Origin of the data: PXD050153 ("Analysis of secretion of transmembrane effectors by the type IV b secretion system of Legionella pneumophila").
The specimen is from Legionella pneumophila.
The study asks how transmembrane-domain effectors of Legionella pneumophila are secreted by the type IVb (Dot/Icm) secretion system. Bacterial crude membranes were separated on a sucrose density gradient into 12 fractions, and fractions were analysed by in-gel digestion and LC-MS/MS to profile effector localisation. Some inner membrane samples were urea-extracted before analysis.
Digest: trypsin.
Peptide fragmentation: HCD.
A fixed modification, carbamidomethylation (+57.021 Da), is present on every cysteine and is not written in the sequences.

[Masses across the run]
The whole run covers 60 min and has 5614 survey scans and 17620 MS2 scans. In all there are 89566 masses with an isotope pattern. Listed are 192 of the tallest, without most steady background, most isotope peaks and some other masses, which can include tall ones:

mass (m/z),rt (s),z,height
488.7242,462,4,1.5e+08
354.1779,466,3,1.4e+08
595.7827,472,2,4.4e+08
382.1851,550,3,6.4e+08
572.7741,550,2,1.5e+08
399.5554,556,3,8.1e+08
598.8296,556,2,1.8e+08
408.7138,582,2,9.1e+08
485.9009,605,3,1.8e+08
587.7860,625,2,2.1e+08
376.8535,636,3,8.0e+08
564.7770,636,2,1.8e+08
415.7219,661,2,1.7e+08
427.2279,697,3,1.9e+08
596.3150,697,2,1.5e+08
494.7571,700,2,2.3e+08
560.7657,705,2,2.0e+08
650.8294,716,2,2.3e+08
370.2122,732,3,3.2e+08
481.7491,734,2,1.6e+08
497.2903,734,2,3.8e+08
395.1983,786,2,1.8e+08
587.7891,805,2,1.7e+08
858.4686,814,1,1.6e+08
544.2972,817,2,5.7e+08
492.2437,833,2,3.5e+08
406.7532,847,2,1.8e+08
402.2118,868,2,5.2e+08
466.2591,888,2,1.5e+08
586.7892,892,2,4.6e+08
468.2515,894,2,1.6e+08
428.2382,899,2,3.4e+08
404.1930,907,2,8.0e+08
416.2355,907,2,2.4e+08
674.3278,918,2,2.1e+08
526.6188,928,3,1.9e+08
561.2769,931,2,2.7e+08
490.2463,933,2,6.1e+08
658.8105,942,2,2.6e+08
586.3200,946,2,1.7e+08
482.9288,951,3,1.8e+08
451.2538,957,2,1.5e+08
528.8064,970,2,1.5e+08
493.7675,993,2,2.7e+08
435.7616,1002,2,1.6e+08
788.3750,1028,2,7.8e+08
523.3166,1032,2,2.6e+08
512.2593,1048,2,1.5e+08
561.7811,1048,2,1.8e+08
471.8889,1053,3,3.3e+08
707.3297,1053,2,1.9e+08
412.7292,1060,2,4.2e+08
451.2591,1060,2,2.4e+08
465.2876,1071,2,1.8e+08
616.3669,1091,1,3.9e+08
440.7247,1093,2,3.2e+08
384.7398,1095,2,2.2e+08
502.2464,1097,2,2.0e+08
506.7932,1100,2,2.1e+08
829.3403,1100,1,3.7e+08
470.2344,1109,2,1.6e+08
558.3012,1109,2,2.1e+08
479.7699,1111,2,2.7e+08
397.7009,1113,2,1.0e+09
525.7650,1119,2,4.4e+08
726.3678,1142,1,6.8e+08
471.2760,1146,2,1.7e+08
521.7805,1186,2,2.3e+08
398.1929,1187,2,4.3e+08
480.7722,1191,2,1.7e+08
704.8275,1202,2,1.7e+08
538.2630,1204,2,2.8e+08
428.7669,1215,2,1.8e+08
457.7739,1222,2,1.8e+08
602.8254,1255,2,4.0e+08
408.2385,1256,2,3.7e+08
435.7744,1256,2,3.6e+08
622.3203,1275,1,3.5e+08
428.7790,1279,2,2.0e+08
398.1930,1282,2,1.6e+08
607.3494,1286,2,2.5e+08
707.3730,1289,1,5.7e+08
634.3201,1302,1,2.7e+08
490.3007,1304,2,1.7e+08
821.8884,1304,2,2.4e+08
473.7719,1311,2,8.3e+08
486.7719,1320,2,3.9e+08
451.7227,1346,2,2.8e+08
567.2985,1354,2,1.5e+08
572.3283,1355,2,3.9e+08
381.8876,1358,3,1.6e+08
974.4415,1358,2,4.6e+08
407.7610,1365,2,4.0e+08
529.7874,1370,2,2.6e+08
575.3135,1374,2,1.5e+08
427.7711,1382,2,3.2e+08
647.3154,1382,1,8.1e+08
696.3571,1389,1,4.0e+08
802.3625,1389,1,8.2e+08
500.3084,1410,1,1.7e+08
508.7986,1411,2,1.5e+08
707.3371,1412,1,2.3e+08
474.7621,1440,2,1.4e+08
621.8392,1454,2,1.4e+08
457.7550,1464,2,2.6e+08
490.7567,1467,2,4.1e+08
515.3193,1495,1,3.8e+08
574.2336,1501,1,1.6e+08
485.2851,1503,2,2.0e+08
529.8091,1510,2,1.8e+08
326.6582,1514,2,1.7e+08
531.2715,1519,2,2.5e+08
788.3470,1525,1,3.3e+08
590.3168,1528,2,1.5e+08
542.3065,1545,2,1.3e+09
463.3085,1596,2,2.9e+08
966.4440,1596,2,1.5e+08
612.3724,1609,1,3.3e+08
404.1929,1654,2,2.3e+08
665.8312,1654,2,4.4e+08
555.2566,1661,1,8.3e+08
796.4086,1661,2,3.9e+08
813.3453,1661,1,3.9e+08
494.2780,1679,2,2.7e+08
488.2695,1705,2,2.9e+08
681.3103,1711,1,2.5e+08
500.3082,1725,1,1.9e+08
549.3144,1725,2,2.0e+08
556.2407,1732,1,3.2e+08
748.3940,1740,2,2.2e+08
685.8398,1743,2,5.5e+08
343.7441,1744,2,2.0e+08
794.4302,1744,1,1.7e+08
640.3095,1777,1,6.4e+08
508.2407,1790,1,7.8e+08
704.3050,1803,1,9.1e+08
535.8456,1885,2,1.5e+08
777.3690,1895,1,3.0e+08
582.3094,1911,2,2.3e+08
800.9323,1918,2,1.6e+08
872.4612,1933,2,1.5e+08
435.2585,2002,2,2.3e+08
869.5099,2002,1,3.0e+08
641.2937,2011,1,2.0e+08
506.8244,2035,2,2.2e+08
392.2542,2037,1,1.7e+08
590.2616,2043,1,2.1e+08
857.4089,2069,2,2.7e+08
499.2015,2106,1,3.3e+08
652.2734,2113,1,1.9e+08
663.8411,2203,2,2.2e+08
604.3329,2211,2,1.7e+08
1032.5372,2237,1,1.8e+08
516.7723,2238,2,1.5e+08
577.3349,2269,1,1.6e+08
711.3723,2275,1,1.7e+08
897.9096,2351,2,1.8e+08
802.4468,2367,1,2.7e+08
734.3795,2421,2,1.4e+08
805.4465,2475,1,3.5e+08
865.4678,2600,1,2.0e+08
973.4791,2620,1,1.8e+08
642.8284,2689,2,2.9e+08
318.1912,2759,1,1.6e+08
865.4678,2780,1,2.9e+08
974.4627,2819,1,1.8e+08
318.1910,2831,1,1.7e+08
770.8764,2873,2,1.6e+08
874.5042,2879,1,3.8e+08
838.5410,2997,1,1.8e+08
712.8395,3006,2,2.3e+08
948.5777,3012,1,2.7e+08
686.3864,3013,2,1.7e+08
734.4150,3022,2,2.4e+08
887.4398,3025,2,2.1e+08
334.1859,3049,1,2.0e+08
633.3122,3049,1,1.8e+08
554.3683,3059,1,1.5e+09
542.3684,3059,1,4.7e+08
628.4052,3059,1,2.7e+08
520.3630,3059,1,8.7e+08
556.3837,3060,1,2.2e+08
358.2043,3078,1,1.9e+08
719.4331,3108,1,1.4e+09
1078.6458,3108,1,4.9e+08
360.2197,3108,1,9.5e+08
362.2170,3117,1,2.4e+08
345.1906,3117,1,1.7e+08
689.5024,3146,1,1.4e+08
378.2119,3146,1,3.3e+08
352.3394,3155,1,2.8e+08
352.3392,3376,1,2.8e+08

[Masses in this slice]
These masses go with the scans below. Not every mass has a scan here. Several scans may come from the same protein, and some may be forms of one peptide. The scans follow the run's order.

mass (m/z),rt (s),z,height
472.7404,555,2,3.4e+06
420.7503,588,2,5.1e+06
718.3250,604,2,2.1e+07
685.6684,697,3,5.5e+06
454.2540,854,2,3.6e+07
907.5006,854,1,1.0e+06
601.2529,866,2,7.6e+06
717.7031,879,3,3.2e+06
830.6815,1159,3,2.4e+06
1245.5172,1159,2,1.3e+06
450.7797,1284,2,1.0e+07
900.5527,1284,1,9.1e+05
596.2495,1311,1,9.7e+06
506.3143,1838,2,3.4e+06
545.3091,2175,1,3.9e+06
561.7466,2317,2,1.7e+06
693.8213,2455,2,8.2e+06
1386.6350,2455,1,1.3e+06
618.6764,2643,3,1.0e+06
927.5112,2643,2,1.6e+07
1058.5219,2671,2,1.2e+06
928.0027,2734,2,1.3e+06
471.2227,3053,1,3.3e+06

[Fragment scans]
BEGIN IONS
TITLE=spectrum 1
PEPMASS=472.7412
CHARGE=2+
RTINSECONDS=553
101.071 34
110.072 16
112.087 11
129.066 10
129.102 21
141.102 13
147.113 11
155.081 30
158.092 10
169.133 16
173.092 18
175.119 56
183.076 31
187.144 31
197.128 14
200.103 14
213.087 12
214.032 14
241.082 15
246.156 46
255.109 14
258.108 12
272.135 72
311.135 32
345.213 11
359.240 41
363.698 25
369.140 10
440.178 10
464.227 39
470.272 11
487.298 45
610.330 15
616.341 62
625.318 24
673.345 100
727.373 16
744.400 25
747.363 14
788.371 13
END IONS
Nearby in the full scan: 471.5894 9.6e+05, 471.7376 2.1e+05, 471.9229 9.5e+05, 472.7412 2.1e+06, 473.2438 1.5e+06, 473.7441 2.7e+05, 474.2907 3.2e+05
Matched peaks: y1 +R (175.119); y5 (673.345); y6 +D (788.371); b2 +RD (272.135); b5 +PLQ (610.330); y1-NH3 (158.092); b2-NH3 (255.109); parent-NH3++ (464.227); Imm-Q (101.071); Imm-R-NH3 (112.087)
Match: RDPLQCR
Match probability: 0.95
From: Acyltransferase (JBK99_02175, A0A128GNA1)

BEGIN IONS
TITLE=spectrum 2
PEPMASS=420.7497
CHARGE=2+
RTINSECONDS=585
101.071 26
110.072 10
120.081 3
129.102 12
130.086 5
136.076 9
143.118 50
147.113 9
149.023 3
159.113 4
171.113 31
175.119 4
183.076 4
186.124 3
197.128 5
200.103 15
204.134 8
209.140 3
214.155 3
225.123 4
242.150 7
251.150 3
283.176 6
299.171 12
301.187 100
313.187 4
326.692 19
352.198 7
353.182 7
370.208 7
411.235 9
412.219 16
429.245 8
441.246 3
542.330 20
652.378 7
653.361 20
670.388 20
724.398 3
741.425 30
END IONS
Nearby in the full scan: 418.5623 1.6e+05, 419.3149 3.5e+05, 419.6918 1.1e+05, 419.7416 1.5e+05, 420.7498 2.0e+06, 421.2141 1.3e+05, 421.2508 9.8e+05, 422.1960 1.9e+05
Matched peaks: y1 +K (147.113); y2 +G (204.134); y3 +P (301.187); y4 +Q (429.245); y5 +I (542.330); y6 +Q (670.388); y7 +A (741.425); b2 +VA (171.113); b3 +Q (299.171); y1-H2O (129.102); y1-NH3 (130.086); y2-H2O (186.124); y3-H2O (283.176); y4-H2O (411.235); y4-NH3 (412.219); y6-NH3 (653.361); y7-NH3 (724.398); a2 (143.118); int. AQ (200.103); int. QI-CO (214.155); int. QI (242.150); int. AQI (313.187); int. QIQ (370.208); int. AQIQ (441.246); Imm-Q (101.071)
Match: VAQIQPGK
Match probability: 0.99
From: Large ribosomal subunit protein uL16 (rplP, Q5ZYN6)

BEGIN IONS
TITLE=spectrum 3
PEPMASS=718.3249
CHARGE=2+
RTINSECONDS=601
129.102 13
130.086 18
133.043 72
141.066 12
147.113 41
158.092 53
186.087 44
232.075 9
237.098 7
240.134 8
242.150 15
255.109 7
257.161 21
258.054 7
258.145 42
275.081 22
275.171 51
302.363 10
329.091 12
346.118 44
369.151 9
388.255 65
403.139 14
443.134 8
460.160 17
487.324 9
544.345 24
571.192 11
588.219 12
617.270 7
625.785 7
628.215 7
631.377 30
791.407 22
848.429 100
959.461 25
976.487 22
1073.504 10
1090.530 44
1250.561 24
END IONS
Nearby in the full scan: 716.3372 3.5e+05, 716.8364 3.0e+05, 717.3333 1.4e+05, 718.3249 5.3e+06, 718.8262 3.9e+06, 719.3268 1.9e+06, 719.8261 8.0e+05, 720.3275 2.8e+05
Matched peaks: y1 +K (147.113); y2 +Q (275.171); y3 +I (388.255); y4 +V (487.324); y5 +G (544.345); y6 +S (631.377); y7 +C (791.407); y8 +G (848.429); y9 +Q (976.487); y10 +N (1090.530); y11 +C (1250.561); y11++ (625.785); b2 +NA (186.087); b3 +C (346.118); b4 +N (460.160); b5 +Q (588.219); y1-H2O (129.102); y1-NH3 (130.086); y2-H2O (257.161); y2-NH3 (258.145); y9-NH3 (959.461); y10-NH3 (1073.504); y11-NH3++ (617.270); b3-NH3 (329.091); b4-NH3 (443.134); b5-NH3 (571.192); b6-NH3 (628.215); a2 (158.092); int. AC (232.075); int. IQ (242.150); int. CN (275.081); int. CNQ (403.139); Imm-C(cam) (133.043)
Match: NACNQGCSGVIQK
Match probability: 0.99
From: Acyltransferase (JBK99_02175, A0A128GNA1)

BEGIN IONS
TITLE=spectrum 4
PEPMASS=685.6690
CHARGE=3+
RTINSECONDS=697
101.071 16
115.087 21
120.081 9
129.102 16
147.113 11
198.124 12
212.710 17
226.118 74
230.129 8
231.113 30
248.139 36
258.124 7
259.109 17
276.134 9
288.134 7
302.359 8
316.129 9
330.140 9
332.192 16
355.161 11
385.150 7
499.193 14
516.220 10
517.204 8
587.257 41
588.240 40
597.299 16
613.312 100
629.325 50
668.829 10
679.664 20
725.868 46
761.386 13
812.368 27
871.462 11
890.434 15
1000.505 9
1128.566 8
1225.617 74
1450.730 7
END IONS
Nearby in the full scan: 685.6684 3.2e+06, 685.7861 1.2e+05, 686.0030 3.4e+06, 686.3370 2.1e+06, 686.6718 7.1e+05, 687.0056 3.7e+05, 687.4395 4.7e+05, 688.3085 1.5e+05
Matched peaks: y1 +K (147.113); y3 +GQ (332.192); y6 +PAE (629.325); y8 +NK (871.462); y9 +E (1000.505); y11 +GA (1128.566); y12 +P (1225.617); y12++ (613.312); y14 +PQ (1450.730); y14++ (725.868); y15++ +A (761.386); y18++ +GSN (890.434); b2 +QF (276.134); y1-H2O (129.102); y13-NH3++ (668.829); b2-H2O (258.124); b2-NH3 (259.109); b3-NH3 (316.129); b5-H2O (516.220); b5-NH3 (517.204); b6-H2O (587.257); b6-NH3 (588.240); b8-H2O (812.368); a1 (101.071); a2 (248.139); parent-H2O+++ (679.664); int. PQ-CO (198.124); int. PQ (226.118); int. GSNA (330.140); int. PGAE (355.161); int. PGAENK (597.299); Imm-F (120.081)
Match: QFGSNAPQPGAENKPAEGQK
Match probability: 0.99
From: Lpg2844 family Dot/Icm T4SS effector (JBJ86_04080, A0AAN5PEE5)

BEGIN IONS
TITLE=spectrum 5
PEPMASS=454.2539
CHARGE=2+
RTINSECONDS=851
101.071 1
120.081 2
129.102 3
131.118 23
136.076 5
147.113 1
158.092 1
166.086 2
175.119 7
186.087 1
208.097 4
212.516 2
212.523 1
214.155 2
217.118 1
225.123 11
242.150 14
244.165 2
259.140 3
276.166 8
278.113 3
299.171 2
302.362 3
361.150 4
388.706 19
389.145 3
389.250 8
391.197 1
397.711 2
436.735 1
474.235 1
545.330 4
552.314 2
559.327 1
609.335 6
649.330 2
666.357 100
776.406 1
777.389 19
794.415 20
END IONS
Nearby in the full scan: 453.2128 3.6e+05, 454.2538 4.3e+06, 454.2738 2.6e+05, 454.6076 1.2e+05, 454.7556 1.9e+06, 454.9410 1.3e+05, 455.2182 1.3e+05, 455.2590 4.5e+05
Matched peaks: y1 +R (175.119); y2 +T (276.166); y3 +I (389.250); y4 +Y (552.314); y5 +G (609.335); y6 +G (666.357); y7 +Q (794.415); y7++ (397.711); b2 +IQ (242.150); b3 +G (299.171); y1-NH3 (158.092); y2-NH3 (259.140); y6-NH3 (649.330); y7-H2O (776.406); y7-NH3 (777.389); y7-H2O++ (388.706); b2-NH3 (225.123); a2 (214.155); int. QG (186.087); int. GGY (278.113); int. GGYI (391.197); Imm-Q (101.071); Imm-Y (136.076)
Match: IQGGYITR
Match probability: 0.99
From: Acyltransferase (JBK99_02175, A0A128GNA1)

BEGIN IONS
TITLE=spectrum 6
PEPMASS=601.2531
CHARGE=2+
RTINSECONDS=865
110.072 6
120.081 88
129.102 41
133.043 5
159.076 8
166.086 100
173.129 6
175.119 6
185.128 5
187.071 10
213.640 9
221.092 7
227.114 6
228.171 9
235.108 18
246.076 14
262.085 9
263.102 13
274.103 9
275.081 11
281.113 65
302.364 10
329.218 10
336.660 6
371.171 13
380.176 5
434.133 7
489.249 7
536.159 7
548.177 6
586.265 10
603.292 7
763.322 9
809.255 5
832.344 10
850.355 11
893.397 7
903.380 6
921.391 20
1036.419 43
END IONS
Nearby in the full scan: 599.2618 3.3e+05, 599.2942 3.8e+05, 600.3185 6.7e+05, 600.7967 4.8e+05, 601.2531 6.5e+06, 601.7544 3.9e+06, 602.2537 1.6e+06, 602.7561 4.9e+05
Matched peaks: y1 +F (166.086); y2 +D (281.113); b2 +KV (228.171); b3 +T (329.218); b4 +C (489.249); b5 +N (603.292); b6 +C (763.322); b7 +S (850.355); b8 +A (921.391); b9 +D (1036.419); y2-H2O (263.102); b5-NH3 (586.265); b7-H2O (832.344); b8-H2O (903.380); a8 (893.397); int. SA (159.076); int. AD (187.071); int. TC (262.085); int. SAD (274.103); int. CN (275.081); int. CSAD (434.133); int. TCNC (536.159); Imm-F (120.081); Imm-C(cam) (133.043)
Match: KVTCNCSADF
Match probability: 0.99
From: Acyltransferase (JBK99_02175, A0A128GNA1)

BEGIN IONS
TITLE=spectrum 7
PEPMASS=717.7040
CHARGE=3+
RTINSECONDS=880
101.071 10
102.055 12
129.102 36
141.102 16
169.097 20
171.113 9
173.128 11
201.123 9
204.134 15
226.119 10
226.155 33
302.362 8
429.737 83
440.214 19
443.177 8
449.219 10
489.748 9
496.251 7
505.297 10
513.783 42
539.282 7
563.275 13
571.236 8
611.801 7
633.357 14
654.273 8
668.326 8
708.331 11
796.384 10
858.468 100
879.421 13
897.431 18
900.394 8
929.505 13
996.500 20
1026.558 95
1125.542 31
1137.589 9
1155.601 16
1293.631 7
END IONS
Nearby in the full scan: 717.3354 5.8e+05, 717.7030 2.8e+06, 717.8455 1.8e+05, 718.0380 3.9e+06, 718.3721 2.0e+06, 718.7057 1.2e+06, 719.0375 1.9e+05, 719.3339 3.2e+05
Matched peaks: y2 +GK (204.134); y5 +STL (505.297); y6 +Q (633.357); y8 +PQ (858.468); y8++ (429.737); y9 +A (929.505); y10 +P (1026.558); y10++ (513.783); y11 +E (1155.601); b2 +PK (226.155); b5 +PTD (539.282); b6 +E (668.326); b7 +Q (796.384); b8 +T (897.431); b8++ (449.219); b9 +V (996.500); b10 +E (1125.542); b10++ (563.275); b11++ +P (611.801); b12 +A (1293.631); y1-H2O (129.102); y4-NH3++ (201.123); y11-H2O (1137.589); b8-H2O (879.421); b8-H2O++ (440.214); b9-H2O++ (489.748); int. PA-CO (141.102); int. PA (169.097); int. LG (171.113); int. PQ (226.119); int. PTDE (443.177); int. PTDEQ (571.236); Imm-Q (101.071); Imm-E (102.055)
Match: PKPTDEQTVEPAPQQSTLGK
Match probability: 0.99
From: Lpg2844 family Dot/Icm T4SS effector (JBJ86_04080, A0AAN5PEE5)

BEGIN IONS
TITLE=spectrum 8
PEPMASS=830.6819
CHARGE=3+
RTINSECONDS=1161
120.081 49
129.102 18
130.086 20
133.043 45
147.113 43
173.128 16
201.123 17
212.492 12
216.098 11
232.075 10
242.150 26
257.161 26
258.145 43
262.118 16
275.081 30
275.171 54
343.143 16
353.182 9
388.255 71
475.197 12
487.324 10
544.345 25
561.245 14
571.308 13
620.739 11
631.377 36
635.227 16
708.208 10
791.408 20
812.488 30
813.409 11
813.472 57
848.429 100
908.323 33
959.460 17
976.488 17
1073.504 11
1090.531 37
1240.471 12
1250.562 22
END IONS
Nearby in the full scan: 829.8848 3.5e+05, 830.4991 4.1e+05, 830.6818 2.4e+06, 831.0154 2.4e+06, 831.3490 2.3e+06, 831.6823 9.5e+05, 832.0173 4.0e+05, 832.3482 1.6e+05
Compared with scan 3, the neutral mass is about 1054.39 Da heavier. Shared peaks include that scan's y4, y5, y6, y7, y8, y9, y10 and y11. Shifted by that mass: that scan's b2 to 1240.471 (b11 here).
Matched peaks: y1 +K (147.113); y2 +Q (275.171); y3 +I (388.255); y4 +V (487.324); y5 +G (544.345); y6 +S (631.377); y7 +C (791.408); y8 +G (848.429); y9 +Q (976.488); y10 +N (1090.531); y11 +C (1250.562); b2 +VT (201.123); b4 +CN (475.197); b5 +C (635.227); b8 +SAD (908.323); b11 +FNA (1240.471); y1-H2O (129.102); y1-NH3 (130.086); y2-H2O (257.161); y2-NH3 (258.145); y9-NH3 (959.460); y10-NH3 (1073.504); b3-H2O (343.143); a2 (173.128); int. AC (232.075); int. IQ (242.150); int. FN (262.118); int. CN (275.081); Imm-F (120.081); Imm-C(cam) (133.043)
Match: VTCNCSADFNACNQGCSGVIQK
Match probability: 0.99
From: Acyltransferase (JBK99_02175, A0A128GNA1)

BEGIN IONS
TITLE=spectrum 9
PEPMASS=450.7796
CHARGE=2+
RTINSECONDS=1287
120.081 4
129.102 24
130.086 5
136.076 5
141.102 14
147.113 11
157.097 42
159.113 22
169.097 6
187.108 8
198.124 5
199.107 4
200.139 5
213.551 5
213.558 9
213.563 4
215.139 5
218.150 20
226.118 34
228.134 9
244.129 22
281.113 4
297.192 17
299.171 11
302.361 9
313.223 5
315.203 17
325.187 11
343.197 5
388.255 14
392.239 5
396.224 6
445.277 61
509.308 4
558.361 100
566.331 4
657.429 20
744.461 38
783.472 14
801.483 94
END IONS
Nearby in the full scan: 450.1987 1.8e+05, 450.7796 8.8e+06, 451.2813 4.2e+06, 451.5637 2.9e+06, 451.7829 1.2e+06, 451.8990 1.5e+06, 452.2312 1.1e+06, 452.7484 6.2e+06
Matched peaks: y1 +K (147.113); y2 +A (218.150); y4 +GL (388.255); y5 +G (445.277); y6 +I (558.361); y7 +V (657.429); y8 +S (744.461); y9 +G (801.483); b2 +VG (157.097); b3 +S (244.129); b4 +V (343.197); y1-NH3 (130.086); y2-H2O (200.139); y3-H2O (313.223); y9-H2O (783.472); y9-H2O++ (392.239); b3-H2O (226.118); b4-H2O (325.187); a2 (129.102); a4 (315.203); int. SV-CO (159.113); int. SV-H2O (169.097); int. SV (187.108); int. IGG (228.134); int. GGLA (299.171)
Match: VGSVIGGLAK
Match probability: 0.99
From: Lpg2844 family Dot/Icm T4SS effector (JBJ86_04080, A0AAN5PEE5)

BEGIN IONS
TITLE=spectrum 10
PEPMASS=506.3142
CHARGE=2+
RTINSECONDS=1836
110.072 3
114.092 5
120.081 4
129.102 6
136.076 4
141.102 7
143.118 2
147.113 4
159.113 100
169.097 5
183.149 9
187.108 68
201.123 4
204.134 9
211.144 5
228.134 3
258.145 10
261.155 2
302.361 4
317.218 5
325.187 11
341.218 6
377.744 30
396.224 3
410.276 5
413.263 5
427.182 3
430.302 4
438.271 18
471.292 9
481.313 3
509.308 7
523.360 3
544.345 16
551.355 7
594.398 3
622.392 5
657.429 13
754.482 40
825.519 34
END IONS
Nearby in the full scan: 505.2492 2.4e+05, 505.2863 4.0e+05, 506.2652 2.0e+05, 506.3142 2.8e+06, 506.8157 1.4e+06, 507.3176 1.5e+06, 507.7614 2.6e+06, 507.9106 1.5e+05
Matched peaks: y1 +K (147.113); y2 +G (204.134); y3 +I (317.218); y4 +L (430.302); y5 +N (544.345); y6 +I (657.429); y7 +P (754.482); y7++ (377.744); y8 +A (825.519); y8++ (413.263); b2 +SV (187.108); b3 +A (258.145); y1-H2O (129.102); b2-H2O (169.097); a2 (159.113); int. PI-CO (183.149); int. PI (211.144); int. IN (228.134); int. PIN (325.187); int. INL (341.218); int. APIN (396.224); int. PINL (438.271); int. PINLI (551.355)
Match: SVAPINLIGK
Match probability: 0.99
From: Alpha-2-macroglobulin (JBJ86_02540, A0AAN5T038)

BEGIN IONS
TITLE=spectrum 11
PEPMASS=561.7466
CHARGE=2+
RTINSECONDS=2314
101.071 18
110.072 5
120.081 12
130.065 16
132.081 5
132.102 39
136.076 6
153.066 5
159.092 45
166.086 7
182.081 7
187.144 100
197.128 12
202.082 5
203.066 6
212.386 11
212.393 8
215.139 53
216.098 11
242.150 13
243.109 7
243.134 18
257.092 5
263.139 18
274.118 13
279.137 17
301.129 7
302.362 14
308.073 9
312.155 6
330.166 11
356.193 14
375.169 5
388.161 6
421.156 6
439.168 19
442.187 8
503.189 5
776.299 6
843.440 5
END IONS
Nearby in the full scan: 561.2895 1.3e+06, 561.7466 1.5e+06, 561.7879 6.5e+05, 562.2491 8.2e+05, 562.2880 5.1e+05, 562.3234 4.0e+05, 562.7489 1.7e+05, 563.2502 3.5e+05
Matched peaks: y1 +L (132.102); b2 +WS (274.118); b6 (776.299); y2-H2O (242.150); y2-NH3 (243.134); y3-NH3 (330.166); b3-H2O (442.187); int. SWN (388.161); int. WNSD (503.189); Imm-Q (101.071); Imm-W (159.092)
Match: WSWNSDSQL
Match probability: 0.75
Alternative assignments: something unlisted, probability 0.25
From: Alpha-2-macroglobulin (JBJ86_02540, A0AAN5T038), if the peptide is right

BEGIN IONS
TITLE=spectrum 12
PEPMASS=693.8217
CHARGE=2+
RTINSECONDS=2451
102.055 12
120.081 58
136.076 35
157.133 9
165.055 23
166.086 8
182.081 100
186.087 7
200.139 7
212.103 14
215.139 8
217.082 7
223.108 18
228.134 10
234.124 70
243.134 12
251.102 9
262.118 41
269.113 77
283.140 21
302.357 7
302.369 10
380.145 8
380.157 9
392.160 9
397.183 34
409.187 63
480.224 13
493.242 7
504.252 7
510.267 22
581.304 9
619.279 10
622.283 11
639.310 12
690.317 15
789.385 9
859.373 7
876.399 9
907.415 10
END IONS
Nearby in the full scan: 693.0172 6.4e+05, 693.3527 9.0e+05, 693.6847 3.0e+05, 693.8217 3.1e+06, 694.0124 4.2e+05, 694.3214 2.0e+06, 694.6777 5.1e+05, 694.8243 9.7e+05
Matched peaks: y1 +Y (182.081); y2 +S (269.113); y8 (907.415); b2 +NF (262.118); b3 +F (409.187); b4 +A (480.224); b8 (876.399); y2-H2O (251.102); y3-H2O (380.145); b3-NH3 (392.160); b8-NH3 (859.373); a2 (234.124); int. NA (186.087); int. NI-CO (200.139); int. PN (212.103); int. IE-CO (215.139); int. ES (217.082); int. NI (228.134); int. IE (243.134); int. APN (283.140); int. PNAN (397.183); int. PNANI (510.267); int. PNANIE (639.310); Imm-E (102.055); Imm-F (120.081); Imm-Y (136.076)
Match: NFFAPNANIESY
Match probability: 0.99
From: Alpha-2-macroglobulin (JBJ86_02540, A0AAN5T038)

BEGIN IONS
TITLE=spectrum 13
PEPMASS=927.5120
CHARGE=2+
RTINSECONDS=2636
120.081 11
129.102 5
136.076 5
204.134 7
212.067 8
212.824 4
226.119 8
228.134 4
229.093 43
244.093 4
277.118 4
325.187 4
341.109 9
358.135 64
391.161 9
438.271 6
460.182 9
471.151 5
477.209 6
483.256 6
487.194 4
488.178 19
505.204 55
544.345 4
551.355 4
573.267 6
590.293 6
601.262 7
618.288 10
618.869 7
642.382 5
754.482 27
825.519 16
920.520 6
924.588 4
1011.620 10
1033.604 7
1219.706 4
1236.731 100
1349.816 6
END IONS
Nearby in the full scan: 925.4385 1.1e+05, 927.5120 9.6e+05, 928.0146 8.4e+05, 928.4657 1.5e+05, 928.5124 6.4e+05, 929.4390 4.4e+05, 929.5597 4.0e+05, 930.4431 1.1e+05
Compared with scan 10, the neutral mass is about 842.40 Da heavier. Recurring here: that scan's y2, y5, y7 and y8.
Matched peaks: y2 +GK (204.134); y5 +NLI (544.345); y7 +PI (754.482); y8 +A (825.519); y9 +V (924.588); y10 +S (1011.620); y12 +PQ (1236.731); y12++ (618.869); y13 +I (1349.816); b2 +NN (229.093); b3 +E (358.135); b4 +F (505.204); b5 +I (618.288); y1-H2O (129.102); y12-NH3 (1219.706); b2-NH3 (212.067); b3-NH3 (341.109); b4-H2O (487.194); b4-NH3 (488.178); b5-NH3 (601.262); a4 (477.209); a5 (590.293); int. PQ (226.119); int. IN (228.134); int. NE (244.093); int. EF (277.118); int. PIN (325.187); int. NEF (391.161); int. PINL (438.271); int. PQSVA (483.256); int. PINLI (551.355); Imm-F (120.081)
Match: NNEFIPQSVAPINLIGK
Match probability: 0.99
From: Alpha-2-macroglobulin (JBJ86_02540, A0AAN5T038)

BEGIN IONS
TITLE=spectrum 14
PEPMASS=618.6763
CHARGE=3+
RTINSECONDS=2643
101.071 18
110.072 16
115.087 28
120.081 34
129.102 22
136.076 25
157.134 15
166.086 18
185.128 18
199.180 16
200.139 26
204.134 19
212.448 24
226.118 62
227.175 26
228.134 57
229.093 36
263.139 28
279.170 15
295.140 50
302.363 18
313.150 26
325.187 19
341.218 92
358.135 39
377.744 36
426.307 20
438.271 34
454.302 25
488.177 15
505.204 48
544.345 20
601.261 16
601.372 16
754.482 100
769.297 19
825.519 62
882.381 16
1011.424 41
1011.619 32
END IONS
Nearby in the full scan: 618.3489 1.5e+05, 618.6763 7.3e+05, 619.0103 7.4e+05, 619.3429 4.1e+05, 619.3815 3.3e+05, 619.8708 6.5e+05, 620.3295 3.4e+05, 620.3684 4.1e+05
The same neutral mass as scan 13, in a different charge state and at about the same time. The peaks in common include that scan's b2, b3, b4, y2, y5, y7, y8 and y10.
Matched peaks: y2 +GK (204.134); y5 +NLI (544.345); y7 +PI (754.482); y7++ (377.744); y8 +A (825.519); y10 +SV (1011.619); b2 +NN (229.093); b3 +E (358.135); b4 +F (505.204); y1-H2O (129.102); b4-NH3 (488.177); b5-NH3 (601.261); int. PQS-H2O (295.140); int. PQS (313.150); int. PIN (325.187); int. INL (341.218); int. PINL (438.271); int. INLI (454.302); Imm-Q (101.071); Imm-F (120.081)
Match: NNEFIPQSVAPINLIGK
Match probability: 0.99
From: Alpha-2-macroglobulin (JBJ86_02540, A0AAN5T038)

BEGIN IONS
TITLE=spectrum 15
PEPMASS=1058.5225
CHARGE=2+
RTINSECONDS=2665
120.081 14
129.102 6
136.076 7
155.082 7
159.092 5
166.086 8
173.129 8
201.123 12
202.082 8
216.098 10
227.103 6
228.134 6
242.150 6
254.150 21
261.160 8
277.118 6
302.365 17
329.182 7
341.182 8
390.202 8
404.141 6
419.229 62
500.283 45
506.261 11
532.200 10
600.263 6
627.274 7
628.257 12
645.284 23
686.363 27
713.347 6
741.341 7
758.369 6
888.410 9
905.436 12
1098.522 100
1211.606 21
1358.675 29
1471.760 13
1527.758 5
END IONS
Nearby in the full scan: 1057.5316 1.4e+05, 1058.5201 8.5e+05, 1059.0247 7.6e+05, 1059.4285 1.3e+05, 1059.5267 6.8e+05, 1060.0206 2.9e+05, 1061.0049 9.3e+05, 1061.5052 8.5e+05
Matched peaks: y5 (500.283); y6 +W (686.363); y10 (1098.522); y11 +I (1211.606); y12 +F (1358.675); y13 +I (1471.760); b2 +NS (202.082); b4 +DS (404.141); b5 +Q (532.200); b6 +L (645.284); b7 +I (758.369); b8 +F (905.436); y1-H2O (129.102); b6-H2O (627.274); b6-NH3 (628.257); b7-NH3 (741.341); b8-NH3 (888.410); int. SQ (216.098); int. QL (242.150); int. IF (261.160); int. SQL (329.182); Imm-F (120.081); Imm-W (159.092)
Match: NSDSQLIFIPAEDWPAGQK
Match probability: 0.99
From: Alpha-2-macroglobulin (JBJ86_02540, A0AAN5T038)

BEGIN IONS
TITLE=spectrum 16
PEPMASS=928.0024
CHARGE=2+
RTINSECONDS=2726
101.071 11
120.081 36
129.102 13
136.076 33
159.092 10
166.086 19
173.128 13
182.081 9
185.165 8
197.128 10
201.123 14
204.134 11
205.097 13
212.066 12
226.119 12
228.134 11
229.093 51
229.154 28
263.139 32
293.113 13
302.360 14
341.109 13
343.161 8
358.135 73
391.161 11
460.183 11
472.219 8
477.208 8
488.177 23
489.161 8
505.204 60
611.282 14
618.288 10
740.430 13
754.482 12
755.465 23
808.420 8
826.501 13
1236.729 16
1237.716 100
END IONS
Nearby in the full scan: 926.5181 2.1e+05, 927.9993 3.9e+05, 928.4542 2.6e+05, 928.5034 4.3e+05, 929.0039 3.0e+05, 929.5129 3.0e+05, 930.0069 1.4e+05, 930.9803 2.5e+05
Against scan 13, the neutral mass is about 0.98 Da heavier. The peaks in common include scan 13's b2, b3, b4, b5 and y2. Shifted by that mass: scan 13's y7 to 755.465, y8 to 826.501, y12 to 1237.716.
Matched peaks: y2 +GK (204.134); y7 (755.465); y8 +A (826.501); y12 (1237.716); b2 +NN (229.093); b3 +E (358.135); b4 +F (505.204); b5 +I (618.288); y1-H2O (129.102); y14-H2O++ (740.430); b2-NH3 (212.066); b3-NH3 (341.109); b4-NH3 (488.177); a4 (477.208); int. PQ (226.119); int. NEF (391.161); Imm-Q (101.071); Imm-F (120.081)
Match: NNEFIPQSVAPIN(deam)LIGK
Match probability: 0.80
Alternative assignments: something unlisted, probability 0.20
From: Alpha-2-macroglobulin (JBJ86_02540, A0AAN5T038), if the peptide is right

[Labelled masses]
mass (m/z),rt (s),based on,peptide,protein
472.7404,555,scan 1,RDPLQCR,Acyltransferase (A0A128GNA1)
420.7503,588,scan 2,VAQIQPGK,rplP
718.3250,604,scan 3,NACNQGCSGVIQK,Acyltransferase (A0A128GNA1)
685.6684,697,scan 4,QFGSNAPQPGAENKPAEGQK,Lpg2844 family Dot/Icm T4SS effector (A0AAN5PEE5)
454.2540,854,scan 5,IQGGYITR,Acyltransferase (A0A128GNA1)
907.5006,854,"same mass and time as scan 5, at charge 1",IQGGYITR,Acyltransferase (A0A128GNA1)
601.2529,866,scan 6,KVTCNCSADF,Acyltransferase (A0A128GNA1)
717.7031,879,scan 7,PKPTDEQTVEPAPQQSTLGK,Lpg2844 family Dot/Icm T4SS effector (A0AAN5PEE5)
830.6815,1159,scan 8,VTCNCSADFNACNQGCSGVIQK,Acyltransferase (A0A128GNA1)
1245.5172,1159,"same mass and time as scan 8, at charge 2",VTCNCSADFNACNQGCSGVIQK,Acyltransferase (A0A128GNA1)
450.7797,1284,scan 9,VGSVIGGLAK,Lpg2844 family Dot/Icm T4SS effector (A0AAN5PEE5)
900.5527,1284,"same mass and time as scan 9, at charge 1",VGSVIGGLAK,Lpg2844 family Dot/Icm T4SS effector (A0AAN5PEE5)
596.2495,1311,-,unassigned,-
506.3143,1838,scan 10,SVAPINLIGK,Alpha-2-macroglobulin (A0AAN5T038)
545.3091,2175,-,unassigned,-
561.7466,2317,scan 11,WSWNSDSQL (uncertain),"Alpha-2-macroglobulin (A0AAN5T038), if the peptide is right"
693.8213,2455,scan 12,NFFAPNANIESY,Alpha-2-macroglobulin (A0AAN5T038)
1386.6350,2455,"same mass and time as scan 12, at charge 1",NFFAPNANIESY,Alpha-2-macroglobulin (A0AAN5T038)
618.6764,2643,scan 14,NNEFIPQSVAPINLIGK,Alpha-2-macroglobulin (A0AAN5T038)
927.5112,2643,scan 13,NNEFIPQSVAPINLIGK,Alpha-2-macroglobulin (A0AAN5T038)
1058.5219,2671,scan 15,NSDSQLIFIPAEDWPAGQK,Alpha-2-macroglobulin (A0AAN5T038)
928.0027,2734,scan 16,NNEFIPQSVAPIN(deam)LIGK (uncertain),"Alpha-2-macroglobulin (A0AAN5T038), if the peptide is right"
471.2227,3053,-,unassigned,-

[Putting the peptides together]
- Scans 1, 3, 5, 6 and 8: 5 peptides of Acyltransferase (JBK99_02175, A0A128GNA1). These scans cover residues 78-85 and 91-120 of its 129 residues.
- Scans 4, 7 and 9: 3 peptides of Lpg2844 family Dot/Icm T4SS effector (JBJ86_04080, A0AAN5PEE5). These scans cover residues 18-47 and 60-79 of its 361 residues.
- Scans 10, 12, 13, 14 and 15: 4 peptides of Alpha-2-macroglobulin (JBJ86_02540, A0AAN5T038). These scans cover residues 105-121, 140-158 and 166-177 of its 1921 residues. Scans 11 and 16 may belong here too.